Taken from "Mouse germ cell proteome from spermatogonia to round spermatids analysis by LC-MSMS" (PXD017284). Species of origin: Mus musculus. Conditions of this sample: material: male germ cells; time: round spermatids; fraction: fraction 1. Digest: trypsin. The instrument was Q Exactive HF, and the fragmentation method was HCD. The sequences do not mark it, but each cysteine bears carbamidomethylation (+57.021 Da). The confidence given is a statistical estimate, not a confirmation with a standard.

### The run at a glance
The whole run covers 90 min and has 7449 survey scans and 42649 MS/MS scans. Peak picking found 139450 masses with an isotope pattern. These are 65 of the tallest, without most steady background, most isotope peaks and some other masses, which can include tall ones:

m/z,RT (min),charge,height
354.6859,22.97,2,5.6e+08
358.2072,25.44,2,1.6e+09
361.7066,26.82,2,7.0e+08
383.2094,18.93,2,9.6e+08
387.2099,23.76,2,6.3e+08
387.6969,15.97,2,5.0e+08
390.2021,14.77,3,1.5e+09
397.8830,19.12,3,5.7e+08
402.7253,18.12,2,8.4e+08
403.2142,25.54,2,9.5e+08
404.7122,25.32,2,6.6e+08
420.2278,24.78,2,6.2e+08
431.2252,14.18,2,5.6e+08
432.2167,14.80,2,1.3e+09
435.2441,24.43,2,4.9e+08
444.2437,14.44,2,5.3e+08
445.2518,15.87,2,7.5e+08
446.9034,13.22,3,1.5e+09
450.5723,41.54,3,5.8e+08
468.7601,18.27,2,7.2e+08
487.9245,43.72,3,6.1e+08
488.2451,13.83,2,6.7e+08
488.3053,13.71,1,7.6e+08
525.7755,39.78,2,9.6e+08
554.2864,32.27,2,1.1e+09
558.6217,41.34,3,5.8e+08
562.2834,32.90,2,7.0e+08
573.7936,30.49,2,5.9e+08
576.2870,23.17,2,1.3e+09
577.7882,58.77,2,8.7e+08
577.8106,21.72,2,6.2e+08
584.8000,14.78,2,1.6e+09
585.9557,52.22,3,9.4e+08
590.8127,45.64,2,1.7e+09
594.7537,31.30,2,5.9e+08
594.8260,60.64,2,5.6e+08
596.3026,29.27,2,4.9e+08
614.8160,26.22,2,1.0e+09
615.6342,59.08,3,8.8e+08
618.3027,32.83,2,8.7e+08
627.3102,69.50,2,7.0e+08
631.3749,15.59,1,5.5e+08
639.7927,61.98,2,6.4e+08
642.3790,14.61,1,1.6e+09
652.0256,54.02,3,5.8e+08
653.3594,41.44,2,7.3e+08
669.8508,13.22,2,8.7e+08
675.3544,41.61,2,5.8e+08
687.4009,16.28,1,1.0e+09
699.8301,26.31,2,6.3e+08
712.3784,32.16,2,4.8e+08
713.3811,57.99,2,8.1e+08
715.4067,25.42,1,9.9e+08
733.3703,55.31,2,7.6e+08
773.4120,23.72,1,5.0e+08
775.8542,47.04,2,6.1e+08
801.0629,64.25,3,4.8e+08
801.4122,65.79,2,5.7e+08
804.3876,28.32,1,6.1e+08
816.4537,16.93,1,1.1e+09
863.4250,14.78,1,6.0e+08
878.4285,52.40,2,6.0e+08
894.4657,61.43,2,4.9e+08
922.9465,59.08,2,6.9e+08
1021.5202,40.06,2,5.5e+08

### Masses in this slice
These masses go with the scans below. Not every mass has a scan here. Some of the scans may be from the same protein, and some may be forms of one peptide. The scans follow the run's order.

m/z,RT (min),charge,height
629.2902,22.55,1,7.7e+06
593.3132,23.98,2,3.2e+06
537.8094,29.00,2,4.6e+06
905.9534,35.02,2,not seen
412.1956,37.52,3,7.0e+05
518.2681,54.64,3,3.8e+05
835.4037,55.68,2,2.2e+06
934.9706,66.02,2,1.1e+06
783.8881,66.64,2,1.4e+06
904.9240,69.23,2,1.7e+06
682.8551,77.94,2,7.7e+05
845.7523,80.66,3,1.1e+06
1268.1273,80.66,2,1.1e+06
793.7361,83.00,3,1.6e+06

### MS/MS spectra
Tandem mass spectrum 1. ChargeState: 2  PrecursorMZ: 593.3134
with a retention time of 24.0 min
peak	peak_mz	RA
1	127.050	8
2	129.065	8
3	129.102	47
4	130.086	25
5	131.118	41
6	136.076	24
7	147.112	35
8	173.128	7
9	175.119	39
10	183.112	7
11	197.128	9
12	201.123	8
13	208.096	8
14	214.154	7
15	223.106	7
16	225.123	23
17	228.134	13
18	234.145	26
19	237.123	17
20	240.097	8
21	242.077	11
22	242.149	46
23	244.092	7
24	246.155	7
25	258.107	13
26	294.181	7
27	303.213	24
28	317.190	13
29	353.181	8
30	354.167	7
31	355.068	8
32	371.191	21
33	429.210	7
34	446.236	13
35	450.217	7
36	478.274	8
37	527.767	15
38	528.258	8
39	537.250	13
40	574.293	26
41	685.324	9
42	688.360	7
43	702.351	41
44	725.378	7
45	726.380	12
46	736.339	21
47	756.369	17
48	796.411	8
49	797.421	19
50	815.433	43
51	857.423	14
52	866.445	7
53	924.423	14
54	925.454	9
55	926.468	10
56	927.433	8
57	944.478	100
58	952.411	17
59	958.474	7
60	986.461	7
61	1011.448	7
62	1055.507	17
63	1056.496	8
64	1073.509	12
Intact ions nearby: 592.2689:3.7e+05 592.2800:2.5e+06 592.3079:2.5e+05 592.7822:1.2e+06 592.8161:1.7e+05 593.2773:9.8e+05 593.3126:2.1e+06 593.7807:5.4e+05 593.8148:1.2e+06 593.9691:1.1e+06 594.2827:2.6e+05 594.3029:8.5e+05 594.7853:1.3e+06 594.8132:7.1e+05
Interpretation: LQELQQEAAR
Match probability: 0.99
Source protein: GRIP and coiled-coil domain-containing protein 1 (Gcc1, Q9D4H2)
Peak labels: 175.119 y1+, 214.154 a2+, 225.123 b2-NH3+, 240.097 int. QE-H2O, 242.149 b2+, 246.155 y2+, 258.107 int. QE, 317.190 y3+, 353.181 b3-H2O+, 354.167 b3-NH3+, 371.191 b3+, 429.210 y4-NH3+, 446.236 y4+, 527.767 y9-H2O++, 528.258 y9-NH3++, 574.293 y5+, 685.324 y6-NH3+, 702.351 y6+, 797.421 y7-H2O+, 815.433 y7+, 926.468 y8-H2O+, 944.478 y8+, 1055.507 y9-NH3+

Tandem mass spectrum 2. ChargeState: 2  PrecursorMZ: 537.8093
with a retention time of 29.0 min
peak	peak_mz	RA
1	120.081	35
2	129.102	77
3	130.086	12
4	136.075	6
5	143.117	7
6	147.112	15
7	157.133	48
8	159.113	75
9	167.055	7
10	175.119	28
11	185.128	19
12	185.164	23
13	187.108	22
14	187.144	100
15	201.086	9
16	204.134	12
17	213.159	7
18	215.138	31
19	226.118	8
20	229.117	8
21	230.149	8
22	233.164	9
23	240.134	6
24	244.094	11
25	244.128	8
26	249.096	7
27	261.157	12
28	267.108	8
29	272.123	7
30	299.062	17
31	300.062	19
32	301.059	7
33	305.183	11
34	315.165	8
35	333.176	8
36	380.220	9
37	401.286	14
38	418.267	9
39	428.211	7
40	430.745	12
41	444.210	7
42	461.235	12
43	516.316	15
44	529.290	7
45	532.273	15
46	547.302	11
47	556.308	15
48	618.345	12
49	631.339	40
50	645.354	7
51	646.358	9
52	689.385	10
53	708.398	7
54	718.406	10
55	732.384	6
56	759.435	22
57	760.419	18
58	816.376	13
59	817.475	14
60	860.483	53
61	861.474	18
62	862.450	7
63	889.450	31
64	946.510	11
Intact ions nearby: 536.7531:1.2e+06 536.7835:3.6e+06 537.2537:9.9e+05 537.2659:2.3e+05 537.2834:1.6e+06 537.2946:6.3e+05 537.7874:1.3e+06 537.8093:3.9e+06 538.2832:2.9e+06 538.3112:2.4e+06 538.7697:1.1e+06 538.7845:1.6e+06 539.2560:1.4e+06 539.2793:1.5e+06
Interpretation: TLTKDDIIR
Match probability: 0.90
Peak labels: 175.119 y1+, 187.144 a2+, 215.138 b2+, 380.220 y6++, 401.286 y3+, 430.745 y7++, 516.316 y4+, 631.339 y5+, 759.435 y6+, 860.483 y7+
Likely interfering peptide: ALDQLAQEGK/2 at m/z 536.78, with 147.112 y1+, 185.128 b2+, 204.134 y2+, 333.176 y3+, 428.211 b4+, 461.235 y4+, 532.273 y5+, 645.354 y6+

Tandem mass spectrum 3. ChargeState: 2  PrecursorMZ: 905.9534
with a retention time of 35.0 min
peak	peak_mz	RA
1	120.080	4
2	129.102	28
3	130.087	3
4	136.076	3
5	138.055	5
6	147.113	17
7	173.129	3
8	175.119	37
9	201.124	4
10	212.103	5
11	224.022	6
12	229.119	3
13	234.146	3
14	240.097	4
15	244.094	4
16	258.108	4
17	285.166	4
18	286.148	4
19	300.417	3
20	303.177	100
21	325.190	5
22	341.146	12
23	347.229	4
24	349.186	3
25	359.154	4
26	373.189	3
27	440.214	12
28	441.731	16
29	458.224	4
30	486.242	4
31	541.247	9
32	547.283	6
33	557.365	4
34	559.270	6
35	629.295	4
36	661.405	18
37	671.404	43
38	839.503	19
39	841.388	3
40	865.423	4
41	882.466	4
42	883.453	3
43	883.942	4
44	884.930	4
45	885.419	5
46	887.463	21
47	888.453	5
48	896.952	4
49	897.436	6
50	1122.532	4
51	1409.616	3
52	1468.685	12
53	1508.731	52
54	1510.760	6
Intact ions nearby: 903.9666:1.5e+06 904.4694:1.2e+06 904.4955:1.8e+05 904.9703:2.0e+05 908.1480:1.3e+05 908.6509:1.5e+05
Interpretation: (ac)-SQTVTIQEPRPNDQR
Match probability: 0.99
Source protein: Cilia- and flagella-associated protein 91 (Cfap91, Q8BRC6)
Peak labels: 173.129 int. TV-CO, 175.119 y1+, 201.124 int. TV, 212.103 int. PN, 240.097 b2-H2O+, 244.094 int. DQ, 258.108 b2+, 285.166 y2-H2O+, 286.148 y2-NH3+, 303.177 y2+, 341.146 b3-H2O+, 359.154 b3+, 440.214 b4-H2O+, 441.731 y7++, 458.224 b4+, 559.270 b5+, 629.295 y5+, 865.423 y7-NH3+, 896.952 precursor-H2O++, 897.436 precursor-NH3++, 1122.532 y9-NH3+, 1508.731 b13+

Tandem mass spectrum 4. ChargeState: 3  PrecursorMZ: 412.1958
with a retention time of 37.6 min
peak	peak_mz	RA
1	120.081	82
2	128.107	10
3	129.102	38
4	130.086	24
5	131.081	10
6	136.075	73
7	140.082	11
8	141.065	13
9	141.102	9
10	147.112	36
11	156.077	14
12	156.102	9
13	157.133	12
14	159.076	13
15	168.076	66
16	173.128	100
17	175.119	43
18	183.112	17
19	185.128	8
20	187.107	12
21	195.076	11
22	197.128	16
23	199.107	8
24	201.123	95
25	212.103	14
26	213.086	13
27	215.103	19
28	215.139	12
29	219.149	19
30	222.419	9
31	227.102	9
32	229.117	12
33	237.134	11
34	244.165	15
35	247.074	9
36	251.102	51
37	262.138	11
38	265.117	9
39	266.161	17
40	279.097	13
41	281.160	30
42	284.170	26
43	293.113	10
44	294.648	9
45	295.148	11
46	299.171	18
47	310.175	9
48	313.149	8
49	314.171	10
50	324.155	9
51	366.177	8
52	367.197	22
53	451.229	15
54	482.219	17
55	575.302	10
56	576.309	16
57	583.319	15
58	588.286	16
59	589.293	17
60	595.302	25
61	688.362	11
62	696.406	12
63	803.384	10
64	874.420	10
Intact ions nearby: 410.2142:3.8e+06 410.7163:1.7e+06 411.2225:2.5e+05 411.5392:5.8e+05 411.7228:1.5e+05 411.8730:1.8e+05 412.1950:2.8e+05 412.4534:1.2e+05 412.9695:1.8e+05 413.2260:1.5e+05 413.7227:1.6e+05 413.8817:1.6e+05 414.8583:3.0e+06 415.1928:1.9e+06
Interpretation: MDYELAEVHK
Match probability: 0.90
Source protein: Cilia- and flagella-associated protein 91 (Cfap91, Q8BRC6)
Peak labels: 129.102 y1-H2O+, 130.086 y1-NH3+, 136.075 immonium Y, 147.112 y1+, 247.074 b2+, 266.161 y2-H2O+, 284.170 y2+, 583.319 y5+, 696.406 y6+

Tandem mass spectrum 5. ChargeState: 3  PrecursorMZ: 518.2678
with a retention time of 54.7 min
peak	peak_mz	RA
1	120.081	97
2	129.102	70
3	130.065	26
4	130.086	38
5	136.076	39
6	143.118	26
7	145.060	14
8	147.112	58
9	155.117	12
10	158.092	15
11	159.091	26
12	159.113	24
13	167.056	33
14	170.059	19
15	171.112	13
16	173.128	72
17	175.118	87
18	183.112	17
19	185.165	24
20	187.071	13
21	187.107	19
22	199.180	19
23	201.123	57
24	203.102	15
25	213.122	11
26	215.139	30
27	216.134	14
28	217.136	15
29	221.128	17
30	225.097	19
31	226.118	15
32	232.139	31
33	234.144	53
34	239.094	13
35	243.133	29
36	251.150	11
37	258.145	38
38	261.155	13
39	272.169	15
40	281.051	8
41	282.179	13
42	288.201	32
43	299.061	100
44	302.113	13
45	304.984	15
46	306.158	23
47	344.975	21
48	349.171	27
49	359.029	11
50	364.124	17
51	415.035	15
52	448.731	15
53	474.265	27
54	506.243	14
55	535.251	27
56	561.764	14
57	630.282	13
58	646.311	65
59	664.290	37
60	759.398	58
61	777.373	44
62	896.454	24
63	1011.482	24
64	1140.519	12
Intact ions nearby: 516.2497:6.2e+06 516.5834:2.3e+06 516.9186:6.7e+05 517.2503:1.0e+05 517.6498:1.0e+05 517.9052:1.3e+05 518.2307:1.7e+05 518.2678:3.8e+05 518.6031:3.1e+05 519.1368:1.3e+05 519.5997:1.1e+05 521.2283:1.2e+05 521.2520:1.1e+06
Interpretation: LSVIEN(deam)HLGDLEGR
Match probability: 0.99
Source protein: Cilia- and flagella-associated protein 91 (Cfap91, Q8BRC6)
Peak labels: 158.092 y1-NH3+, 173.128 a2+, 175.118 y1+, 183.112 b2-H2O+, 201.123 b2+, 232.139 y2+, 282.179 b3-H2O+, 448.731 y8++, 474.265 y4+, 506.243 y9++, 561.764 y10-H2O++, 646.311 y6+, 759.398 y7+, 777.373 b7-NH3+, 896.454 y8+, 1011.482 y9+, 1140.519 y10+

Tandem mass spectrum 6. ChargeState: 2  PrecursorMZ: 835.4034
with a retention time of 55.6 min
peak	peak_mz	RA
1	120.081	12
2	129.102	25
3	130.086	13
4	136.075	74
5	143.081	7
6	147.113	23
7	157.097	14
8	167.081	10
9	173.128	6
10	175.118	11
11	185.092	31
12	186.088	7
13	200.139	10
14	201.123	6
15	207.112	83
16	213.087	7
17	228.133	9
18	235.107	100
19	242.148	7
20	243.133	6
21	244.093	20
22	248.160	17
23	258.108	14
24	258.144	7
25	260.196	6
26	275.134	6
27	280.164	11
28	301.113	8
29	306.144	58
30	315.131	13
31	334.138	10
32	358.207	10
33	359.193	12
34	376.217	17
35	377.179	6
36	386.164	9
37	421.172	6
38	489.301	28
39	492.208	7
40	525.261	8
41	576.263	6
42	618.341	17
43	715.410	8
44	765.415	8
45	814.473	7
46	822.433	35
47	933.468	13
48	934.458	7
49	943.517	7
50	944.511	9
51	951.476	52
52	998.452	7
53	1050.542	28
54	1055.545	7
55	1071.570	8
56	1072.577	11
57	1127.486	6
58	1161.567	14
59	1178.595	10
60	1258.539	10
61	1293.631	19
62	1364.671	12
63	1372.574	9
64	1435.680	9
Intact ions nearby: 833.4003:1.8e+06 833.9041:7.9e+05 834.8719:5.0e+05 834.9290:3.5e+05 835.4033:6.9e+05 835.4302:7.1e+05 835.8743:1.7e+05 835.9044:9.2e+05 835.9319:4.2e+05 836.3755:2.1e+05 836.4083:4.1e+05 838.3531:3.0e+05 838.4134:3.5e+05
Interpretation: AYAADQVEGFELQTK
Match probability: 0.99
Source protein: GRIP and coiled-coil domain-containing protein 1 (Gcc1, Q9D4H2)
Peak labels: 120.081 immonium F, 129.102 y1-H2O+, 130.086 y1-NH3+, 136.075 immonium Y, 143.081 int. AA, 147.113 y1+, 200.139 int. QV-CO, 207.112 a2+, 228.133 int. QV, 235.107 b2+, 242.148 int. LQ, 243.133 int. EL, 244.093 int. DQ, 248.160 y2+, 258.108 int. AAD, 306.144 b3+, 315.131 int. ADQ, 334.138 int. EGF, 358.207 y3-H2O+, 359.193 y3-NH3+, 376.217 y3+, 377.179 b4+, 386.164 int. AADQ, 421.172 int. YAAD, 489.301 y4+, 492.208 b5+, 618.341 y5+, 765.415 y6+, 822.433 y7+, 933.468 y8-H2O+, 934.458 y8-NH3+, 951.476 y8+, 1050.542 y9+, 1161.567 y10-NH3+, 1178.595 y10+, 1293.631 y11+, 1364.671 y12+

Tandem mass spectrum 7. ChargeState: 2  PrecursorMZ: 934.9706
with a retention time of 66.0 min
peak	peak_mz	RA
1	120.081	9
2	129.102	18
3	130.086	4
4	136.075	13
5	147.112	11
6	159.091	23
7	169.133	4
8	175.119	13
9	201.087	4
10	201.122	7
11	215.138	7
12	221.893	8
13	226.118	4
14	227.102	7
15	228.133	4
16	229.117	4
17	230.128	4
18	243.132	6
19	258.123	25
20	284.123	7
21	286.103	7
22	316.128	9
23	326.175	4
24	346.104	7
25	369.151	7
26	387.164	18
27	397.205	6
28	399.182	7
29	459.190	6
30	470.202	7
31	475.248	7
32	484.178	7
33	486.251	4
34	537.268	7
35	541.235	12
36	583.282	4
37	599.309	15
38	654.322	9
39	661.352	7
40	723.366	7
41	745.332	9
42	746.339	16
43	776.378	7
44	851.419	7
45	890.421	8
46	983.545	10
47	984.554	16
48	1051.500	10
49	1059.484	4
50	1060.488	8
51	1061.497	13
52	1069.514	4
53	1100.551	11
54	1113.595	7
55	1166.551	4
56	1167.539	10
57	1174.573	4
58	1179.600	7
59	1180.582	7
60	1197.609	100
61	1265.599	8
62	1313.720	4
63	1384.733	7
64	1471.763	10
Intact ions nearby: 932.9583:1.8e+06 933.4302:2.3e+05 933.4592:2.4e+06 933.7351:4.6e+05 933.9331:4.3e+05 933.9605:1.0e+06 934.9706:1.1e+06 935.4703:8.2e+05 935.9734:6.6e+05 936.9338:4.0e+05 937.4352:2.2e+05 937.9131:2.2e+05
Interpretation: AWEATLPPLNDSVQAEK
Match probability: 0.99
Source protein: Cilia- and flagella-associated protein 91 (Cfap91, Q8BRC6)
Peak labels: 129.102 y1-H2O+, 130.086 y1-NH3+, 147.112 y1+, 159.091 immonium W, 201.087 int. EA, 215.138 int. TL, 228.133 int. LN, 230.128 a2+, 258.123 b2+, 316.128 int. WE, 369.151 b3-H2O+, 387.164 b3+, 475.248 y4+, 537.268 int. PPLND, 541.235 b5-H2O+, 599.309 y11++, 654.322 b6-H2O+, 661.352 y6+, 776.378 y7+, 890.421 y8+, 1100.551 y10+, 1179.600 y11-H2O+, 1180.582 y11-NH3+, 1197.609 y11+

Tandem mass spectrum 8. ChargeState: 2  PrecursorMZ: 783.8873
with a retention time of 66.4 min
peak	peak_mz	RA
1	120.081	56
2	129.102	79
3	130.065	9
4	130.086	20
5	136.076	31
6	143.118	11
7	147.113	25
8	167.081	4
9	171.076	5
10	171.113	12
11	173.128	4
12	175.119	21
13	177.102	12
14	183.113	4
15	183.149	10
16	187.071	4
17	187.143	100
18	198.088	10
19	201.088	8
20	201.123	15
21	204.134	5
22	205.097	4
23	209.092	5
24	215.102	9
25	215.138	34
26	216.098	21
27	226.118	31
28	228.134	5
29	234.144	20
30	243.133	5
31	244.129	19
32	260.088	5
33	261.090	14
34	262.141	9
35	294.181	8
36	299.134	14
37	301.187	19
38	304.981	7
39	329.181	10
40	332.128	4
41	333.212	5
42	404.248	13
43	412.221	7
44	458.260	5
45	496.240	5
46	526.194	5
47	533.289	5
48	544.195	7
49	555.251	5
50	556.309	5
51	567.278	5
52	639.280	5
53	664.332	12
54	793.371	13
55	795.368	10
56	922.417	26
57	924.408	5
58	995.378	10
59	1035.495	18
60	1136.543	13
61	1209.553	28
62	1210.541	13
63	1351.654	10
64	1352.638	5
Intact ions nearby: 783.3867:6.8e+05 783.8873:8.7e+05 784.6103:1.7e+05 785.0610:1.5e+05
Interpretation: TLNTTIEEMEAVSK at M+1
Match probability: 0.99
Source protein: Dynein, axonemal, heavy chain 10 (Dnah10, D3YYQ8)
Peak labels: 129.102 y1-H2O+, 130.086 y1-NH3+, 147.113 y1+, 187.143 a2+, 215.138 b2+, 234.144 y2+, 301.187 a3+, 329.181 b3+, 332.128 int. MEA, 333.212 y3+, 404.248 y4+, 412.221 b4-H2O+, 533.289 y5+, 664.332 y6+, 793.371 y7+, 922.417 y8+, 1035.495 y9+, 1136.543 y10+

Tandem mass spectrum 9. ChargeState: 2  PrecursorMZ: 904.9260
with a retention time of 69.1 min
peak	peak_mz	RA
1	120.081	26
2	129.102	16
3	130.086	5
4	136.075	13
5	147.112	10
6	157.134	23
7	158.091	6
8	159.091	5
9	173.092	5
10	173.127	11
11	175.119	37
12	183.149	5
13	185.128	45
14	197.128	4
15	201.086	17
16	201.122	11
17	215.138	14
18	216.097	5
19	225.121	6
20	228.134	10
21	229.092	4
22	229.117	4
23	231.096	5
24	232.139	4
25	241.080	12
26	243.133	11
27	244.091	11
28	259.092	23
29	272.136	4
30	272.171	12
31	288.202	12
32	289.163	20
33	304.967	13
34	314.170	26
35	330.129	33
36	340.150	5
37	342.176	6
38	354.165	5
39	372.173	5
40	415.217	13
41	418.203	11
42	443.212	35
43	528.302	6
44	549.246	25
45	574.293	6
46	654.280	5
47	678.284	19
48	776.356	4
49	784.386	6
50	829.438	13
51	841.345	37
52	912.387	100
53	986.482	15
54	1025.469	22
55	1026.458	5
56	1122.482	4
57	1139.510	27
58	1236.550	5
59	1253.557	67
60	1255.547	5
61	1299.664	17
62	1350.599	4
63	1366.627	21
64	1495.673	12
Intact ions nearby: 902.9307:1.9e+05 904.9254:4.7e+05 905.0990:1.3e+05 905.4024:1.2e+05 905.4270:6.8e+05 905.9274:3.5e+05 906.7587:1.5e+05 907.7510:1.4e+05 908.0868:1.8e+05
Interpretation: IAEEINNIAYEMENR
Match probability: 0.99
Source protein: Cilia- and flagella-associated protein 91 (Cfap91, Q8BRC6)
Peak labels: 136.075 immonium Y, 157.134 a2+, 158.091 y1-NH3+, 173.092 int. AE-CO, 175.119 y1+, 185.128 b2+, 201.086 int. AE, 215.138 int. EI-CO, 216.097 int. EN-CO, 225.121 int. EI-H2O, 228.134 int. IN, 229.092 int. NN, 231.096 int. EE-CO, 241.080 int. EE-H2O, 243.133 int. EI, 244.091 int. EN, 259.092 int. EE, 272.136 y2-NH3+, 289.163 y2+, 314.170 b3+, 330.129 int. AEE, 342.176 int. INN, 354.165 int. EEI-H2O, 372.173 int. EEI, 415.217 a4+, 418.203 y3+, 443.212 b4+, 549.246 y4+, 678.284 y5+, 784.386 b7+, 841.345 y6+, 912.387 y7+, 1025.469 y8+, 1122.482 y9-NH3+, 1139.510 y9+, 1253.557 y10+, 1366.627 y11+, 1495.673 y12+

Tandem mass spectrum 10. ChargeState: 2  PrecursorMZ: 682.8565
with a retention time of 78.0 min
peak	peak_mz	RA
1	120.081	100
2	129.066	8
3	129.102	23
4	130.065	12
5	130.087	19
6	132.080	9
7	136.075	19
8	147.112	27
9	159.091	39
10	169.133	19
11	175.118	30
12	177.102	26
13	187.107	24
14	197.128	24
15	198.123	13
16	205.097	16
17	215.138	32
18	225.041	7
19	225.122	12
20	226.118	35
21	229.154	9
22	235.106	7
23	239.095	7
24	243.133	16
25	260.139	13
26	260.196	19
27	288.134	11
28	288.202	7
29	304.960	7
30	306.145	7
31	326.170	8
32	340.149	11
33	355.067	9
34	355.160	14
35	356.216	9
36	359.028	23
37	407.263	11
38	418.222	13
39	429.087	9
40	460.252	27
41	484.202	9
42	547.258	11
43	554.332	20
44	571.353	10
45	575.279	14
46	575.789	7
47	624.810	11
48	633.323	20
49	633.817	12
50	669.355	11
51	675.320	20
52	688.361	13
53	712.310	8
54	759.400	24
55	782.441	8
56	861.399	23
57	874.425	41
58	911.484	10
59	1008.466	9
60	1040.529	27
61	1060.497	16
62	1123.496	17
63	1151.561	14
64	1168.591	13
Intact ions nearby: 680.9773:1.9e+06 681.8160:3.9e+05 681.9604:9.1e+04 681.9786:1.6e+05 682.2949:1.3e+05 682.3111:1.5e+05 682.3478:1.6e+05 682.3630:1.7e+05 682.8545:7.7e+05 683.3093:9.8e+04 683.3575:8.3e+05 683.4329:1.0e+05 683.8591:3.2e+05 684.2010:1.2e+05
Interpretation: VPQEELDFFLK
Match probability: 0.99
Source protein: Dynein, axonemal, heavy chain 10 (Dnah10, D3YYQ8)
Peak labels: 120.081 immonium F, 129.102 y1-H2O+, 130.087 y1-NH3+, 147.112 y1+, 169.133 a2+, 197.128 b2+, 260.196 y2+, 355.160 int. PQE, 407.263 y3+, 484.202 int. PQEE, 554.332 y4+, 575.789 y9-H2O++, 624.810 y10-NH3++, 633.323 y10++, 669.355 y5+, 712.310 int. PQEELD, 782.441 y6+, 911.484 y7+, 1040.529 y8+, 1151.561 y9-NH3+, 1168.591 y9+

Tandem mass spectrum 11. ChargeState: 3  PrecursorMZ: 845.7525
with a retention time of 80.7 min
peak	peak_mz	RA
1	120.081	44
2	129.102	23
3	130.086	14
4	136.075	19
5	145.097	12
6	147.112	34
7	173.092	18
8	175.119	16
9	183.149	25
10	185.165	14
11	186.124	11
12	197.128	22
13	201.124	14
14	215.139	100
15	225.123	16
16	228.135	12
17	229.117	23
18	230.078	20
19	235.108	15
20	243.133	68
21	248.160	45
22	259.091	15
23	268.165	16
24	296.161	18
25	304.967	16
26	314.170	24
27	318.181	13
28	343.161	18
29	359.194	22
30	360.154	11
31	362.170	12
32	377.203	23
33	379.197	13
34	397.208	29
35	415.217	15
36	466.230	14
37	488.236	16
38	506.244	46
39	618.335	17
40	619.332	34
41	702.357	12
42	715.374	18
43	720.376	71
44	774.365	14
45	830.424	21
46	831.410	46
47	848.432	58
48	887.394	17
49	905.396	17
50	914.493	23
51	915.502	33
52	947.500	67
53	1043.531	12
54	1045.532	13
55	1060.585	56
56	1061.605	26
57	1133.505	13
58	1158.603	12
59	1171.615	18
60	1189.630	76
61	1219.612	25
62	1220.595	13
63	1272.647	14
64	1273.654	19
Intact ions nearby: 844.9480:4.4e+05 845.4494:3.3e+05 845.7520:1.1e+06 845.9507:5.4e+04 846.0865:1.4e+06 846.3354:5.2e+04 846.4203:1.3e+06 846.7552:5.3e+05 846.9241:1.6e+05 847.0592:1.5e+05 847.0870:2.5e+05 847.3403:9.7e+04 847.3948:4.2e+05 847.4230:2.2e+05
Interpretation: ELATSTGNMLDNVELVQTLEETK
Match probability: 0.99
Source protein: Dynein, axonemal, heavy chain 10 (Dnah10, D3YYQ8)
Peak labels: 129.102 y1-H2O+, 130.086 y1-NH3+, 145.097 int. AT-CO, 147.112 y1+, 173.092 int. AT, 201.124 int. LD-CO, 215.139 a2+, 225.123 b2-H2O+, 228.135 int. VQ, 229.117 int. LD, 230.078 int. DN, 243.133 b2+, 248.160 y2+, 259.091 int. EE, 296.161 b3-H2O+, 314.170 b3+, 343.161 int. LDN, 359.194 y3-H2O+, 377.203 y3+, 397.208 b4-H2O+, 415.217 b4+, 488.236 y4-H2O+, 506.244 y4+, 619.332 y5+, 720.376 y6+, 774.365 b8+, 830.424 y7-H2O+, 831.410 y7-NH3+, 848.432 y7+, 887.394 b9-H2O+, 905.396 b9+, 947.500 y8+, 1060.585 y9+, 1133.505 b11+, 1171.615 y10-H2O+, 1189.630 y10+

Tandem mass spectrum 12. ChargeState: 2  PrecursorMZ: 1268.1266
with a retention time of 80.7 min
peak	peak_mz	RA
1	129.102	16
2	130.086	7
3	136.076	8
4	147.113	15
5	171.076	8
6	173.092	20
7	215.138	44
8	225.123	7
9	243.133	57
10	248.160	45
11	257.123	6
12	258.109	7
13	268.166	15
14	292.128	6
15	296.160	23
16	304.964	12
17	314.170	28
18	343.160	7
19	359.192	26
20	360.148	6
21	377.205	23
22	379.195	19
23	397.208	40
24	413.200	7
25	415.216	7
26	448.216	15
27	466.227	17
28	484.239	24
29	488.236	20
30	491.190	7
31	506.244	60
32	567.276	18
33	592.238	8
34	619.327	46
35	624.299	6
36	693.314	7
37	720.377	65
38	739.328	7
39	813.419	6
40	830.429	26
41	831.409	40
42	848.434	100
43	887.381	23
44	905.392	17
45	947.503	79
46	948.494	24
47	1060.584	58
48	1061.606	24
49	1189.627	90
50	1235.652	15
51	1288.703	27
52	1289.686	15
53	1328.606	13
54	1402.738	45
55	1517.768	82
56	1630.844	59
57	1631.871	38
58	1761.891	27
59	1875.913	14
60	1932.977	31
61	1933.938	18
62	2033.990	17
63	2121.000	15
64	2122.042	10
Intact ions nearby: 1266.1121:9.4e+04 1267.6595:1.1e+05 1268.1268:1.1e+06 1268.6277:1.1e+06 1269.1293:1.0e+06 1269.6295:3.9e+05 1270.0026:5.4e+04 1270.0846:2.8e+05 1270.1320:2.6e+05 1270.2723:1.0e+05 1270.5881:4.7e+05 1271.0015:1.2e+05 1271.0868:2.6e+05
The same neutral mass as scan 11, in a different charge state and at about the same time. Recurring here: scan 11's y3+, y4+, y5+, y6+, y7+, y8+, y9+ and y10+.
Interpretation: ELATSTGNMLDNVELVQTLEETK
Match probability: 0.99
Source protein: Dynein, axonemal, heavy chain 10 (Dnah10, D3YYQ8)
Peak labels: 129.102 y1-H2O+, 130.086 y1-NH3+, 147.113 y1+, 173.092 int. AT, 215.138 a2+, 225.123 b2-H2O+, 243.133 b2+, 248.160 y2+, 296.160 b3-H2O+, 314.170 b3+, 343.160 int. LDN, 359.192 y3-H2O+, 360.148 int. STGN, 377.205 y3+, 397.208 b4-H2O+, 415.216 b4+, 484.239 b5-H2O+, 488.236 y4-H2O+, 506.244 y4+, 619.327 y5+, 720.377 y6+, 830.429 y7-H2O+, 831.409 y7-NH3+, 848.434 y7+, 887.381 b9-H2O+, 905.392 b9+, 947.503 y8+, 1060.584 y9+, 1189.627 y10+, 1288.703 y11+, 1328.606 b13-H2O+, 1402.738 y12+, 1517.768 y13+, 1630.844 y14+, 1761.891 y15+, 1875.913 y16+, 2033.990 y18+

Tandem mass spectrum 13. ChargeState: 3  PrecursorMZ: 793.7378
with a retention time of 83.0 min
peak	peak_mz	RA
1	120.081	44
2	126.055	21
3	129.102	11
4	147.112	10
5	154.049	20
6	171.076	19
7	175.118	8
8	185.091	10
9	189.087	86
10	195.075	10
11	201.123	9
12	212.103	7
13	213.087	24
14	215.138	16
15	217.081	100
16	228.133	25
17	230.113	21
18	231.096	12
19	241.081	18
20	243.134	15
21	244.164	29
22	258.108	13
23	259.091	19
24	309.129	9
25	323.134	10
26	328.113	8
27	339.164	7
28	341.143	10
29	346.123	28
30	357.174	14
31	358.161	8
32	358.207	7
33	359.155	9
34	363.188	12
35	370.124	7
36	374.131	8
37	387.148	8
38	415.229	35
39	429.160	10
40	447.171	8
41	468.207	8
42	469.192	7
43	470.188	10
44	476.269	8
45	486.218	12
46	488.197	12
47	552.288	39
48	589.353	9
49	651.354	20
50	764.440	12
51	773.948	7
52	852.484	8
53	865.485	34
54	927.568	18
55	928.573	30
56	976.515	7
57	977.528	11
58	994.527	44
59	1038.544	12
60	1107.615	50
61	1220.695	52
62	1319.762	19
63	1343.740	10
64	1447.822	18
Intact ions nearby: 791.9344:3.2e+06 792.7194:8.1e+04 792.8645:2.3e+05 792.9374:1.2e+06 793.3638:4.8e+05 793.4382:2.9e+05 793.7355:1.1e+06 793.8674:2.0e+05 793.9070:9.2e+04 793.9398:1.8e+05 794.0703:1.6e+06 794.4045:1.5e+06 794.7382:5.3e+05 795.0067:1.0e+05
Interpretation: SEETQEEVQVLLETLVHGNPK
Match probability: 0.99
Source protein: Armadillo-like helical domain containing 1 (Armh1, E9Q963)
Peak labels: 129.102 y1-H2O+, 147.112 y1+, 189.087 a2+, 212.103 int. NP, 213.087 int. ET-H2O, 215.138 int. TL, 217.081 b2+, 228.133 int. VQ, 230.113 int. TQ, 231.096 int. ET, 241.081 int. EE-H2O, 243.134 int. LE, 244.164 y2+, 258.108 int. QE, 259.091 int. EE, 309.129 int. HGN, 328.113 b3-H2O+, 339.164 int. EVQ-H2O, 341.143 int. ETQ-H2O, 346.123 b3+, 357.174 int. EVQ, 358.161 int. EEV, 358.207 y3+, 359.155 int. ETQ, 387.148 int. QEE, 415.229 y4+, 429.160 b4-H2O+, 447.171 b4+, 486.218 int. QEEV, 488.197 int. EETQ, 552.288 y5+, 651.354 y6+, 764.440 y7+, 773.948 y14++, 865.485 y8+, 976.515 y9-H2O+, 994.527 y9+, 1107.615 y10+, 1220.695 y11+, 1319.762 y12+, 1447.822 y13+

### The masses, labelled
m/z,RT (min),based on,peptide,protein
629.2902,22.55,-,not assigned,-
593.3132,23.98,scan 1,LQELQQEAAR,Gcc1
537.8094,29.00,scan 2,TLTKDDIIR,-
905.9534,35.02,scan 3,(ac)-SQTVTIQEPRPNDQR,Cfap91
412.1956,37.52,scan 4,MDYELAEVHK,Cfap91
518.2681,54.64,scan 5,LSVIEN(deam)HLGDLEGR,Cfap91
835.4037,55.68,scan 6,AYAADQVEGFELQTK,Gcc1
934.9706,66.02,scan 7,AWEATLPPLNDSVQAEK,Cfap91
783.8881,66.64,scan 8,TLNTTIEEMEAVSK at M+1,Dnah10
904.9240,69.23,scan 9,IAEEINNIAYEMENR,Cfap91
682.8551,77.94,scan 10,VPQEELDFFLK,Dnah10
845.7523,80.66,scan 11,ELATSTGNMLDNVELVQTLEETK,Dnah10
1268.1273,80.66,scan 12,ELATSTGNMLDNVELVQTLEETK,Dnah10
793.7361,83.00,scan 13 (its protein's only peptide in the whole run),SEETQEEVQVLLETLVHGNPK,Armh1 (rests on one peptide)

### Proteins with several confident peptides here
- Scans 1 and 6: 2 peptides of GRIP and coiled-coil domain-containing protein 1 (Gcc1, Q9D4H2). These scans cover residues 279-293 and 320-329 of its 778 residues.
- Scans 3, 4, 5, 7 and 9: 5 peptides of Cilia- and flagella-associated protein 91 (Cfap91, Q8BRC6). These scans cover residues 2-16, 248-264, 438-447, 560-573 and 669-683 of its 783 residues.
- Scans 8, 10, 11 and 12: 3 peptides of Dynein, axonemal, heavy chain 10 (Dnah10, D3YYQ8). These scans cover residues 3339-3352, 3719-3741 and 3862-3872 of its 4591 residues.